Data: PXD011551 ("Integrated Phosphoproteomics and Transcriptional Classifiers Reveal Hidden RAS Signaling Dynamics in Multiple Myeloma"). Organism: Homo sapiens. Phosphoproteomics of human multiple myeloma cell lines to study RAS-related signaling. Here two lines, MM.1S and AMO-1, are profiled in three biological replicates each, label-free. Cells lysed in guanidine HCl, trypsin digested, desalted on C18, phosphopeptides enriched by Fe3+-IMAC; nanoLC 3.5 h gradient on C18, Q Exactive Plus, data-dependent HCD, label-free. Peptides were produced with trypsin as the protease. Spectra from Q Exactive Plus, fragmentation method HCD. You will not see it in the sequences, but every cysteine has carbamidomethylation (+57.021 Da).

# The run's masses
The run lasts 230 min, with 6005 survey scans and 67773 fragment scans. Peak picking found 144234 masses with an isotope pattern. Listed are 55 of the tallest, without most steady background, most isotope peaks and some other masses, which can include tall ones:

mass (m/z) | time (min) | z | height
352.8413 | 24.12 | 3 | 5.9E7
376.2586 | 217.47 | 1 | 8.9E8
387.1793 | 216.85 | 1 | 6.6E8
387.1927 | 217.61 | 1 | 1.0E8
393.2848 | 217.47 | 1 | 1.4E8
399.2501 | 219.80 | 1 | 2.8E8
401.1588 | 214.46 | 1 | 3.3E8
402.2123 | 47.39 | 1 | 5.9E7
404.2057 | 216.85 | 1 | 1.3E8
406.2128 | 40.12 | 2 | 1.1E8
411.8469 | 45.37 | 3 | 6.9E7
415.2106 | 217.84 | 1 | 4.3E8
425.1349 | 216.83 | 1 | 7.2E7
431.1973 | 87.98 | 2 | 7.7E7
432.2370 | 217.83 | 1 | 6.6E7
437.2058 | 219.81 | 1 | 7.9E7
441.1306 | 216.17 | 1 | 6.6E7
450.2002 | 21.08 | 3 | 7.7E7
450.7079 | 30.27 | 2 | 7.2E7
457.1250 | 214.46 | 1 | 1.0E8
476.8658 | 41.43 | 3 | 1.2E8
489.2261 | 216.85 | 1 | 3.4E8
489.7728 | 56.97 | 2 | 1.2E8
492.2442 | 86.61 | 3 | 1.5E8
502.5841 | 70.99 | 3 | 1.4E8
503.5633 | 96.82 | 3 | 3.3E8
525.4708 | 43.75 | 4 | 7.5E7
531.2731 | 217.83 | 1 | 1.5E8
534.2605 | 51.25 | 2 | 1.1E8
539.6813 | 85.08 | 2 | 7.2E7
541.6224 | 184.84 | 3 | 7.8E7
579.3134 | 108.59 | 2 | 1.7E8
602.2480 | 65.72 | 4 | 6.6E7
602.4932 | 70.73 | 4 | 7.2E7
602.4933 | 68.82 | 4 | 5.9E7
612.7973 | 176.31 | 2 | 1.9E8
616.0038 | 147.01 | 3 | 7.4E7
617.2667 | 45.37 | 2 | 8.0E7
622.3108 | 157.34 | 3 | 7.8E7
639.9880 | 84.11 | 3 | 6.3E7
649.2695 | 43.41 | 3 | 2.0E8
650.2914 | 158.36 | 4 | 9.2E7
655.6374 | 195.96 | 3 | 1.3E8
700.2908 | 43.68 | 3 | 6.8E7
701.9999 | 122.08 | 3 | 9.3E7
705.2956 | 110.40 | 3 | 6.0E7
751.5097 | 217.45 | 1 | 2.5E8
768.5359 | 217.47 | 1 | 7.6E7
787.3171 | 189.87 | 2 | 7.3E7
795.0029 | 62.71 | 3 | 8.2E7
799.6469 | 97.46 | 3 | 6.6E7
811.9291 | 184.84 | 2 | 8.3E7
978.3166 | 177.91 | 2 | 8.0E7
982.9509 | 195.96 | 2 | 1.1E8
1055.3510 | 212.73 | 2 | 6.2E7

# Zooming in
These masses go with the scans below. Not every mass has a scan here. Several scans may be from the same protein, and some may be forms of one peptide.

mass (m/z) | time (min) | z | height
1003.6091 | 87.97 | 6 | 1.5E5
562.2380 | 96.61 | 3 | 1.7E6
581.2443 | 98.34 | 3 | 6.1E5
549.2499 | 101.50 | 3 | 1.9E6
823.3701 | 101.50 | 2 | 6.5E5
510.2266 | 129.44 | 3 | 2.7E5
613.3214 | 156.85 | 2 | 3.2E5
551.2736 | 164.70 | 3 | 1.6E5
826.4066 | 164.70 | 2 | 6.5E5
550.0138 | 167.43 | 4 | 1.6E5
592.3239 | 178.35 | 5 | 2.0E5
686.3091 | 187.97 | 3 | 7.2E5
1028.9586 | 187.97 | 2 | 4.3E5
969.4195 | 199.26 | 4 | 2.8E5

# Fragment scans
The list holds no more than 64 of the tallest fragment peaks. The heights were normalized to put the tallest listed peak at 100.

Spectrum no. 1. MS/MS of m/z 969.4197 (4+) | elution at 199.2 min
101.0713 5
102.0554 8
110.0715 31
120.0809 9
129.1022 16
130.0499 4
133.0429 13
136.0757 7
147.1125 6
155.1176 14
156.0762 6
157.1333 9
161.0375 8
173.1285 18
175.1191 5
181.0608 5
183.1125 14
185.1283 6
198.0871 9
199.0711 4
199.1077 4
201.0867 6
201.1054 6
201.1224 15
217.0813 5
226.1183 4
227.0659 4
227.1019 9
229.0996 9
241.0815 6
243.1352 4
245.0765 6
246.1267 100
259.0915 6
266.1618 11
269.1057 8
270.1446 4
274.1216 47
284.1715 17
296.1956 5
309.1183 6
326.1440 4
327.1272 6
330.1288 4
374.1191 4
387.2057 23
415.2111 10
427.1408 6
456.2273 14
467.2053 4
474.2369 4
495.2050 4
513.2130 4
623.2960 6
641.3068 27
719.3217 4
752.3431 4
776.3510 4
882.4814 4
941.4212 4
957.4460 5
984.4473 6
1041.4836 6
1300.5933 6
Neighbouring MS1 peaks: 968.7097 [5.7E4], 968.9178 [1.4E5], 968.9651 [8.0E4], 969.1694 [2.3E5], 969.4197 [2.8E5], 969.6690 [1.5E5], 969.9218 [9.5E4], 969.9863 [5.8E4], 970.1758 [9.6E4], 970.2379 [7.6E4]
Fragment matches: y1+ +K 147.1125, y2+ +H 284.1715, y3+ +M 415.2111, y5+ +PE 641.3068, y8+ +STQ 957.4460, y11+ +SQQ 1300.5933, y13++ +NH 776.3510, y17++ 984.4473, b2+ +CL 274.1216, b3+ +L 387.2057, b4+ +S 474.2369, y1-H2O+ 129.1022, y2-H2O+ 266.1618, y5-H2O+ 623.2960, y6-NH3+ 752.3431, b4-H2O+ 456.2273, a1+ 133.0429, a2+ 246.1267, internal LS-CO 173.1285, internal LS-H2O 183.1125, internal PE-CO 199.1077, internal LS 201.1224, internal ED-CO 217.0813, internal QP 226.1183, internal ED-H2O 227.0659, internal PE 227.1019, internal EE-H2O 241.0815, internal IE 243.1352, internal ED 245.0765, internal EE 259.0915, internal MH 269.1057, internal EDE 374.1191, internal PEMH 495.2050, immonium Q 101.0713, immonium E 102.0554, immonium H 110.0715
Proposed peptide: CLLSIEDEES[Phospho]QQS[Phospho]ILSSLENHSQQSTQPEMHK picked at isotope +2
Confidence: toss-up
From: Ankyrin repeat domain-containing protein 12 (ANKRD12, Q6UB98), if the peptide is right

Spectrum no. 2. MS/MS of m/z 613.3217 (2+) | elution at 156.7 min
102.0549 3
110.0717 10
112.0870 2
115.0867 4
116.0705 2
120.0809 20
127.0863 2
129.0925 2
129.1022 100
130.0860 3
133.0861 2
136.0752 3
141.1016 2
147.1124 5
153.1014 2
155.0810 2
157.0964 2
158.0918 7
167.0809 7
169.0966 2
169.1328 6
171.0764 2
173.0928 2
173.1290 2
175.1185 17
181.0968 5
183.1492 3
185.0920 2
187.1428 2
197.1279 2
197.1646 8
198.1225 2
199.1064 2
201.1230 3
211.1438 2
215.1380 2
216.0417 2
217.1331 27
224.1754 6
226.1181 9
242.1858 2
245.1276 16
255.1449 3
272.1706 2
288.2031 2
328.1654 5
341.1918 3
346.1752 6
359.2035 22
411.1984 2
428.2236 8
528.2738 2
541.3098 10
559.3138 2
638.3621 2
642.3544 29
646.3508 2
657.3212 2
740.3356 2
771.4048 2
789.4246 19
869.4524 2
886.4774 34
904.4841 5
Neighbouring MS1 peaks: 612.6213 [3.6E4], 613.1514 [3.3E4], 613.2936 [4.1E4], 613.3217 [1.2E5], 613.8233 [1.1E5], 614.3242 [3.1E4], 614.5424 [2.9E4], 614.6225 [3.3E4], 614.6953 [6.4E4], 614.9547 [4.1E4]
Fragment matches: y1+ +R 175.1185, y3+ +PS 359.2035, y6+ +TIS[Phospho] 740.3356, b2+ +KL 242.1858, y1-NH3+ 158.0918, y2-NH3+ 245.1276, y3-H2O+ 341.1918, y4-H3PO4+ 428.2236, y5-H3PO4+ 541.3098, y6-H3PO4+ 642.3544, y7-H3PO4+ 789.4246, y8-H3PO4+ 886.4774, b2-H2O+ 224.1754, internal PS-CO 157.0964, internal PS-H2O 167.0809, internal LP-CO 183.1492, internal PS 185.0920, internal TI-CO 187.1428, internal TI-H2O 197.1279, internal LP 211.1438, internal TI 215.1380, internal PFT-H2O 328.1654, internal PFT 346.1752, immonium R-NH3 112.0870, immonium F 120.0809
Proposed peptide: KLPFTIS[Phospho]PSR
Confidence: near certain
From: Ankyrin repeat domain-containing protein 12 (ANKRD12, Q6UB98)

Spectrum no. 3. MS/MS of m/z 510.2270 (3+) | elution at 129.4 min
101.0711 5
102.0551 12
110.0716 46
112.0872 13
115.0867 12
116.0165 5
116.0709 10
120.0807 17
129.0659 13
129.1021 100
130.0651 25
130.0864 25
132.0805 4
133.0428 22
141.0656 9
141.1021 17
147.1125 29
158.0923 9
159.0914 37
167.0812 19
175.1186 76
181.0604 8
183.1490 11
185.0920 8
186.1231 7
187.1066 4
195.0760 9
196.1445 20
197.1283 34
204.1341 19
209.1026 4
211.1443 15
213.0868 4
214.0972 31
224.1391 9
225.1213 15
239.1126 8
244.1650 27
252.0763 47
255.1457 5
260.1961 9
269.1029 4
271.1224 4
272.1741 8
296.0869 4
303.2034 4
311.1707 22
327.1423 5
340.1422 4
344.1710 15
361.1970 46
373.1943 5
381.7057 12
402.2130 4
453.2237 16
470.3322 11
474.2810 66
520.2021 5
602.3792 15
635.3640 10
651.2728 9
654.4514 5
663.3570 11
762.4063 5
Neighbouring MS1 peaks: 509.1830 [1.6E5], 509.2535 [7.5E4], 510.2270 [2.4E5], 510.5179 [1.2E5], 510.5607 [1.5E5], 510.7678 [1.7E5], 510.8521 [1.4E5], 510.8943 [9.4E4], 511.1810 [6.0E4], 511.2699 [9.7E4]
Fragment matches: y1+ +R 175.1186, y2+ +W 361.1970, y3+ +L 474.2810, y4+ +K 602.3792, y5+ +C 762.4063, y5++ 381.7057, y1-NH3+ 158.0923, y2-NH3+ 344.1710, y5-NH3++ 373.1943, b2-H2O+ 224.1391, b2-NH3+ 225.1213, b3-H3PO4+ 311.1707, a1+ 101.0711, internal CKL 402.2130, immonium R-NH3 112.0872, immonium C(cam) 133.0428, immonium W 159.0914
Proposed peptide: QLS[Phospho]QDDCKLWR
Confidence: near certain
From: Microtubule-associated serine/threonine-protein kinase 2 (MAST2, Q6P0Q8)

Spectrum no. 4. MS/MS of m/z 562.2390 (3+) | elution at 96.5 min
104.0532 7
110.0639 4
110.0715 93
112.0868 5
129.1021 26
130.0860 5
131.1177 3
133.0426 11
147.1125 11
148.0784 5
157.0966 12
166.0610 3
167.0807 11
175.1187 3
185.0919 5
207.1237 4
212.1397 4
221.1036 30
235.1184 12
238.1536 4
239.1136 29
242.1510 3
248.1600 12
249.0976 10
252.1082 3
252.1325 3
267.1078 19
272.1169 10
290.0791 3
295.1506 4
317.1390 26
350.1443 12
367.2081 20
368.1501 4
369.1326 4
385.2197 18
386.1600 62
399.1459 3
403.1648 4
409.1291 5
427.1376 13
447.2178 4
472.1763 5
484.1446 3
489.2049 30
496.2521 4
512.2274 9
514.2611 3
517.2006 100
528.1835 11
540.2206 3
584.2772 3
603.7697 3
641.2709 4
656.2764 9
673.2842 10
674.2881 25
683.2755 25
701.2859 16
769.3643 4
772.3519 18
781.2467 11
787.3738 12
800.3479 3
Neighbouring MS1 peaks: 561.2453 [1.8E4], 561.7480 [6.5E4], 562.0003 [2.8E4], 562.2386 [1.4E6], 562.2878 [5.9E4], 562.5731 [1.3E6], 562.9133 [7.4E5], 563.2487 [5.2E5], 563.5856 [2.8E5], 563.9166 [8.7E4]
Fragment matches: y1+ +K 147.1125, y2+ +T 248.1600, y3+ +H 385.2197, y4+ +E 514.2611, y5+ +C 674.2881, y6+ +I 787.3738, b2+ +RC 317.1390, y1-H2O+ 129.1021, y1-NH3+ 130.0860, y3-H2O+ 367.2081, y4-H2O+ 496.2521, y5-H2O+ 656.2764, y6-H2O+ 769.3643, b3-H3PO4+ 386.1600, b4-H3PO4+ 517.2006, b6-H3PO4+ 701.2859, b6-H2O+ 781.2467, b7-H3PO4+ 800.3479, internal PS-CO 157.0966, internal PS-H2O 167.0807, internal PS 185.0919, internal HT-H2O 221.1036, internal HT 239.1136, internal EH-H2O 249.0976, internal EH 267.1078, internal CE 290.0791, internal ICE 403.1648, internal CEH-H2O 409.1291, internal CEH 427.1376, internal CEHT 528.1835, internal ICEH 540.2206, immonium M 104.0532, immonium H 110.0715, immonium R-NH3 112.0868, immonium C(cam) 133.0426
Proposed peptide: RCS[Phospho]MPSVICEHTK
Confidence: near certain
From: Ankyrin repeat domain-containing protein 12 (ANKRD12, Q6UB98)

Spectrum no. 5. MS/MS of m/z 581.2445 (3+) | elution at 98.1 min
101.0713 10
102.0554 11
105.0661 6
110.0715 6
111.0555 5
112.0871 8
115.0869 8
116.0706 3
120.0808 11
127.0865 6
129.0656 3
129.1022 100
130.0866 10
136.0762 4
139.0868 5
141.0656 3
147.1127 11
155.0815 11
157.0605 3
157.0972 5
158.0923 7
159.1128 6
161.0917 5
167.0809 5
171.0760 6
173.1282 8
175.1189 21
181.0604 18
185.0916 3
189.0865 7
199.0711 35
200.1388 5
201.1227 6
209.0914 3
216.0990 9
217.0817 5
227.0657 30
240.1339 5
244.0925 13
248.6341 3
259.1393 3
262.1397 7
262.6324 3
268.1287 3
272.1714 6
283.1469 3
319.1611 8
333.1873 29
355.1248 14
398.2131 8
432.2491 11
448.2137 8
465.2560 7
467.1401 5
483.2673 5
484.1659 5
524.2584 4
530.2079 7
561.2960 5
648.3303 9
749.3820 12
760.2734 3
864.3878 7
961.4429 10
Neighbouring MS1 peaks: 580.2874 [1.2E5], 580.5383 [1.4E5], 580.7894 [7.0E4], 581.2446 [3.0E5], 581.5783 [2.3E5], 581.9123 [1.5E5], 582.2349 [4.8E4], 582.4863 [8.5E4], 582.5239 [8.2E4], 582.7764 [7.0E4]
Fragment matches: y1+ +K 147.1127, y2+ +D 262.1397, y3+ +G 319.1611, y4+ +L 432.2491, y8+ 864.3878, y9+ +P 961.4429, y1-H2O+ 129.1022, y1-NH3+ 130.0866, b2-H3PO4+ 227.0657, b3-H3PO4+ 355.1248, b4-H3PO4+ 484.1659, immonium Q 101.0713, immonium E 102.0554
Proposed peptide: [Acetyl]-S[Phospho]DQEAKPSTEDLGDK
Confidence: near certain
From: Small ubiquitin-related modifier 1 (SUMO1, P63165)

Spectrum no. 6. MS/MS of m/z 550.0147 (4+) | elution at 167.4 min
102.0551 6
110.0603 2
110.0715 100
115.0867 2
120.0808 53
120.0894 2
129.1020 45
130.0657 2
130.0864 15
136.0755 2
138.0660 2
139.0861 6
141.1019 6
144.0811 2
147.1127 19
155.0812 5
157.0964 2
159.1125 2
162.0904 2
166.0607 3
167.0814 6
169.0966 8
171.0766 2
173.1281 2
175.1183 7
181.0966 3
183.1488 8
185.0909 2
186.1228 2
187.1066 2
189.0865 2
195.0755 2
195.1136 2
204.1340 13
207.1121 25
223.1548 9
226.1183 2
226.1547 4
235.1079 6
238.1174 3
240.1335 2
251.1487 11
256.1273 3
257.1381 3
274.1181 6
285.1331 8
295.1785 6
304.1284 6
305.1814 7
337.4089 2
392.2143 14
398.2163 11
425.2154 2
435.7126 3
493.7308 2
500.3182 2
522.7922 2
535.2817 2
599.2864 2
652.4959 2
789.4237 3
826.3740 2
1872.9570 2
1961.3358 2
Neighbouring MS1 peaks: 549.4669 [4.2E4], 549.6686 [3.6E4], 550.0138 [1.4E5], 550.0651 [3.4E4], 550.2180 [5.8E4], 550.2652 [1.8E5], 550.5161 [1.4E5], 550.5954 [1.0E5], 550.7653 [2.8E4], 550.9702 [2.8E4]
Fragment matches: y1+ +K 147.1127, y2+ +G 204.1340, y3+ +T 305.1814, y4+ +S 392.2143, y7+ +FHI 789.4237, b2+ +SF 235.1079, y1-H2O+ 129.1020, y1-NH3+ 130.0864, y2-H2O+ 186.1228, y2-NH3+ 187.1066, b3-H3PO4+ 304.1284, a2+ 207.1121, internal TS-H2O 171.0766, internal TS 189.0865, internal LH-CO 223.1548, internal PK 226.1547, internal LH 251.1487, internal FH-CO 257.1381, internal FH 285.1331, internal HLF 398.2163, immonium H 110.0715, immonium F 120.0808
Proposed peptide: SFS[Phospho]PKDDTSLHLFHISTGK
Confidence: likely
Runners-up: SFSPKDDTS[Phospho]LHLFHISTGK (long shot)
Too few site-determining ions to place the modification firmly.
From: Ankyrin repeat domain-containing protein 12 (ANKRD12, Q6UB98)

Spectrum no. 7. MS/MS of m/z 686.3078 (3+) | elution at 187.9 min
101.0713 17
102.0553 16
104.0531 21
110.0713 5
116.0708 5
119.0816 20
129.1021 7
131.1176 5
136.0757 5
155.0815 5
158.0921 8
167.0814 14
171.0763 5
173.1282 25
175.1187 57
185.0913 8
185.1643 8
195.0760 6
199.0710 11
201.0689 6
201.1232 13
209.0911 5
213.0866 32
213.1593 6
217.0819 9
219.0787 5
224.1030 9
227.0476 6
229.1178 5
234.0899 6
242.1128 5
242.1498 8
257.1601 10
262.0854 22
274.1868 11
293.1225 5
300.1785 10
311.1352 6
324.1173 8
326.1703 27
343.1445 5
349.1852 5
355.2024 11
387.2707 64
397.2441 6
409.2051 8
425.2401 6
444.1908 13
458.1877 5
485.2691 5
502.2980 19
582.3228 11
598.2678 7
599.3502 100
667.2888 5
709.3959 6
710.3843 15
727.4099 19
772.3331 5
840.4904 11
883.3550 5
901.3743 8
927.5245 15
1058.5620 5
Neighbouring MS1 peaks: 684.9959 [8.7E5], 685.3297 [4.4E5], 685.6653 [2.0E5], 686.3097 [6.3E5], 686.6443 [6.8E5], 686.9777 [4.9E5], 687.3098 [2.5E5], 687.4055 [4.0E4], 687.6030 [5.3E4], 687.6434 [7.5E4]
Fragment matches: y1+ +R 175.1187, y2+ +V 274.1868, y3+ +L 387.2707, y4+ +D 502.2980, y5+ +P 599.3502, y5++ 300.1785, y6+ +Q 727.4099, y7+ +L 840.4904, y8+ +S 927.5245, y9+ +M 1058.5620, b2+ +TC 262.0854, y1-NH3+ 158.0921, y2-NH3+ 257.1601, y4-NH3+ 485.2691, y5-NH3+ 582.3228, y6-H2O+ 709.3959, y6-NH3+ 710.3843, y6-H2O++ 355.2024, b4-H3PO4+ 444.1908, b6-H3PO4+ 598.2678, b8-H3PO4+ 772.3331, b9-H3PO4+ 901.3743, a2+ 234.0899, internal PG 155.0815, internal SL-CO 173.1282, internal PD-CO 185.0913, internal LV-CO 185.1643, internal SE-H2O 199.0710, internal MS-H2O 201.0689, internal SL 201.1232, internal PD 213.0866, internal LV 213.1593, internal SE 217.0819, internal MS 219.0787, internal PGS-H2O 224.1030, internal DL 229.1178, internal PGS 242.1128, internal LQ 242.1498, internal PDL 326.1703, internal PDLV 425.2401, internal PGSSE 458.1877, immonium Q 101.0713, immonium E 102.0553, immonium M 104.0531
Proposed peptide: TCLS[Phospho]PGSSEMSLQPDLVR
Confidence: very likely
Runners-up: TCLSPGS[Phospho]SEMSLQPDLVR (long shot)
Too few site-determining ions to place the modification firmly.
From: Ankyrin repeat domain-containing protein 12 (ANKRD12, Q6UB98)

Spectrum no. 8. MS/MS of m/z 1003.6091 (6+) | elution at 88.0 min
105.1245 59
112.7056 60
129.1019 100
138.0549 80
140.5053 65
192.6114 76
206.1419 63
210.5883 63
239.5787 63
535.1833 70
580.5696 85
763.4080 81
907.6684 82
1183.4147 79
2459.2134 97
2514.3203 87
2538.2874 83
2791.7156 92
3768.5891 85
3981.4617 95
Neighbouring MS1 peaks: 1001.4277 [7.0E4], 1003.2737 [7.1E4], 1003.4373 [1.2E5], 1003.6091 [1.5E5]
Fragment matches: -
Proposed peptide: unknown

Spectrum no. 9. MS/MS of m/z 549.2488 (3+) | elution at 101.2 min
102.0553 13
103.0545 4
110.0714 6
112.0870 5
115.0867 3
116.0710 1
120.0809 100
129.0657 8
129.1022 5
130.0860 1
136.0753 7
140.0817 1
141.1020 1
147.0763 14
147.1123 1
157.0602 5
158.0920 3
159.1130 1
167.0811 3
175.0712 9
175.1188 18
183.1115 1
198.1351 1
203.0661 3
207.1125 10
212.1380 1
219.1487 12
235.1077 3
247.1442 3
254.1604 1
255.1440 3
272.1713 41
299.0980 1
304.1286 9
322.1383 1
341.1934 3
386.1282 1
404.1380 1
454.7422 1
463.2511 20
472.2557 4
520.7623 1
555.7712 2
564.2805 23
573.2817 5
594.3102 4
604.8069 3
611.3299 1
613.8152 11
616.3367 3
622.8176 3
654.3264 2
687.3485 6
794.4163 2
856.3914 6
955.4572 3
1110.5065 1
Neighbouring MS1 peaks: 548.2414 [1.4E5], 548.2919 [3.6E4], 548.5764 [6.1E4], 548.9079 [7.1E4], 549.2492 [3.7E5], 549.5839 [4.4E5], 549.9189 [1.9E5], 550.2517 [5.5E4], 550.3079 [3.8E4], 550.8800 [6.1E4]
Fragment matches: y1+ +R 175.1188, y2+ +P 272.1713, b2+ +SS 175.0712, b3+ +F 322.1383, y1-NH3+ 158.0920, y2-H2O+ 254.1604, y2-NH3+ 255.1440, y3-H3PO4+ 341.1934, y5-H3PO4+ 611.3299, y8-H3PO4++ 463.2511, y9-H3PO4++ 520.7623, y10-H3PO4++ 564.2805, y11-H3PO4++ 613.8152, y12-H3PO4++ 687.3485, b2-H2O+ 157.0602, b3-H2O+ 304.1286, a2+ 147.0763, internal SD 203.0661, internal SF-CO 207.1125, internal FV-CO 219.1487, internal SF 235.1077, internal FV 247.1442, internal SDNS 404.1380, immonium R-NH3 112.0870, immonium F 120.0809
Proposed peptide: SSFVSDNSLNRS[Phospho]PR
Confidence: near certain
From: Ankyrin repeat domain-containing protein 12 (ANKRD12, Q6UB98)

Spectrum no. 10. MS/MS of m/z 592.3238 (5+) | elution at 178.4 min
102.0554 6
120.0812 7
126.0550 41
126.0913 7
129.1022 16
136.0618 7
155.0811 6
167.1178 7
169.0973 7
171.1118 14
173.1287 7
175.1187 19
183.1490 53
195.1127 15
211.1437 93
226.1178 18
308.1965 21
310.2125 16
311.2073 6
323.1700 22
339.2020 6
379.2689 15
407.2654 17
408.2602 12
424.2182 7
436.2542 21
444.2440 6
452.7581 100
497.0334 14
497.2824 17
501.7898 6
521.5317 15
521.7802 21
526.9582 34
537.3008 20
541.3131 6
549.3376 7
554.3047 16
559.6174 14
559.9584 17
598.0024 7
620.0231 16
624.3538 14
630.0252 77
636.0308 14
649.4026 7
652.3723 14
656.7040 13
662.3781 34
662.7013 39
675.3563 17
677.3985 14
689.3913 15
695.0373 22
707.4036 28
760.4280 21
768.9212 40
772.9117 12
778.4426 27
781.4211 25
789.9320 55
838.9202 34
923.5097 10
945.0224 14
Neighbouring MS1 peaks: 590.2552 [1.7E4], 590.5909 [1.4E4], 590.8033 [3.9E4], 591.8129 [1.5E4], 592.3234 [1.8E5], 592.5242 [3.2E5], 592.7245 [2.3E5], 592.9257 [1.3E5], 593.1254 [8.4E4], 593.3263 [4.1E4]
Fragment matches: y1+ +R 175.1187, y5+ 497.2824, y6+ +G 554.3047, y9++ +PPR 452.7581, y16++ 838.9202, y16+++ 559.6174, y20+++ 695.0373, b5+ 424.2182, b6+ +L 537.3008, b8+ +LG 707.4036, b9+ +A 778.4426, y9-NH3++ 444.2440, y16-H3PO4++ 789.9320, b8-H2O+ 689.3913, b9-H2O+ 760.4280, a2+ 171.1118, internal PGA 226.1178, internal PPL 308.1965, internal PLV 310.2125, internal PPGA 323.1700, internal PGAL 339.2020, internal PPLV 407.2654, internal PPGAL 436.2542, internal PPGALL 549.3376
Proposed peptide: TPPGALLGAPPPLVPAPRPSS[Phospho]PPRGPGPAR
Confidence: likely
Runners-up: TPPGALLGAPPPLVPAPRPS[Phospho]SPPRGPGPAR (long shot)
Too few site-determining ions to place the modification firmly.
From: Probable fibrosin-1 (FBRS, Q9HAH7)

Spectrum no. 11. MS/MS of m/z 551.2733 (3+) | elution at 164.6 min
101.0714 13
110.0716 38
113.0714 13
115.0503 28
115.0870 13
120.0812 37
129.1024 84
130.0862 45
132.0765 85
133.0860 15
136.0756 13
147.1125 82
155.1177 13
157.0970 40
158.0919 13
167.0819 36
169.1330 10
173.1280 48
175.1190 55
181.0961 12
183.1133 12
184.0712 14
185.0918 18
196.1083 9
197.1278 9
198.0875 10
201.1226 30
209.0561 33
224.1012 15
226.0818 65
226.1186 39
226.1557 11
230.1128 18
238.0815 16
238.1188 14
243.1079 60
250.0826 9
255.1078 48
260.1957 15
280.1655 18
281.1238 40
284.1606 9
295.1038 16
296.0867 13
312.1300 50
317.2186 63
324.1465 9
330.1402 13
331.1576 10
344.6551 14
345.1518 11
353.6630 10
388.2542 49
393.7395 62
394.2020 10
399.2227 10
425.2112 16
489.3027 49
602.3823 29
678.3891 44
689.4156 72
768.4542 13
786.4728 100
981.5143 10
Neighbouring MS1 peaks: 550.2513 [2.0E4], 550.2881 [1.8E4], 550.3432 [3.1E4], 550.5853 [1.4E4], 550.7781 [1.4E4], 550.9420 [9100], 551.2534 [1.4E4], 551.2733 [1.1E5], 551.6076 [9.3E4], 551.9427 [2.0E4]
Fragment matches: y1+ +K 147.1125, y2+ +L 260.1957, y3+ +G 317.2186, y4+ +A 388.2542, y5+ +T 489.3027, y6+ +L 602.3823, y7+ +S 689.4156, y8+ +P 786.4728, y8++ 393.7395, b2+ +NQ 243.1079, b3+ +S 330.1402, y1-H2O+ 129.1024, y1-NH3+ 130.0862, y8-H2O+ 768.4542, b2-NH3+ 226.0818, b3-H2O+ 312.1300, b4-H2O+ 425.2112, internal PS-CO 157.0970, internal PS-H2O 167.0819, internal SL-CO 173.1280, internal SL-H2O 183.1133, internal PS 185.0918, internal SL 201.1226, internal TAG 230.1128, internal PSLT 399.2227, immonium Q 101.0714
Proposed peptide: NQSLGQS[Phospho]APSLTAGLK
Confidence: very likely
Runners-up: NQS[Phospho]LGQSAPSLTAGLK (long shot)
Too few site-determining ions to place the modification firmly.
From: Microtubule-associated serine/threonine-protein kinase 2 (MAST2, Q6P0Q8)

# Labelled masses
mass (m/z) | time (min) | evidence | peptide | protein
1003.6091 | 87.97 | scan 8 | unknown | -
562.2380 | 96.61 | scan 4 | RCS[Phospho]MPSVICEHTK | ANKRD12
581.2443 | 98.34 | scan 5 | [Acetyl]-S[Phospho]DQEAKPSTEDLGDK | SUMO1
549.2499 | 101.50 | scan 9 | SSFVSDNSLNRS[Phospho]PR | ANKRD12
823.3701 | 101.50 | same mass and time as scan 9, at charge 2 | SSFVSDNSLNRS[Phospho]PR | ANKRD12
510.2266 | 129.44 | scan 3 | QLS[Phospho]QDDCKLWR | MAST2
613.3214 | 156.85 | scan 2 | KLPFTIS[Phospho]PSR | ANKRD12
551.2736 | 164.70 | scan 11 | NQSLGQS[Phospho]APSLTAGLK (site uncertain) | MAST2
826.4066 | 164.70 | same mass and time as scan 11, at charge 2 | NQSLGQS[Phospho]APSLTAGLK (site uncertain) | MAST2
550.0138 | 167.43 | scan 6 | SFS[Phospho]PKDDTSLHLFHISTGK (site uncertain) | ANKRD12
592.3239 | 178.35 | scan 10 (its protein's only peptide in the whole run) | TPPGALLGAPPPLVPAPRPSS[Phospho]PPRGPGPAR (site uncertain) | FBRS (rests on one peptide)
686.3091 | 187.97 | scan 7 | TCLS[Phospho]PGSSEMSLQPDLVR (site uncertain) | ANKRD12
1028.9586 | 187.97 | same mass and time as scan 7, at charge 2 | TCLS[Phospho]PGSSEMSLQPDLVR (site uncertain) | ANKRD12
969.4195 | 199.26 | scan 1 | CLLSIEDEES[Phospho]QQS[Phospho]ILSSLENHSQQSTQPEMHK picked at isotope +2 (uncertain) | ANKRD12, if the peptide is right

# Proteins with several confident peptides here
- Scans 2, 4, 6, 7 and 9: 5 peptides of Ankyrin repeat domain-containing protein 12 (ANKRD12, Q6UB98). These scans cover residues 61-70, 524-542, 565-582, 1178-1191 and 1309-1321 of its 2062 residues. Scan 1 may belong here too.
- Scans 3 and 11: 2 peptides of Microtubule-associated serine/threonine-protein kinase 2 (MAST2, Q6P0Q8). These scans cover residues 90-100 and 142-157 of its 1798 residues.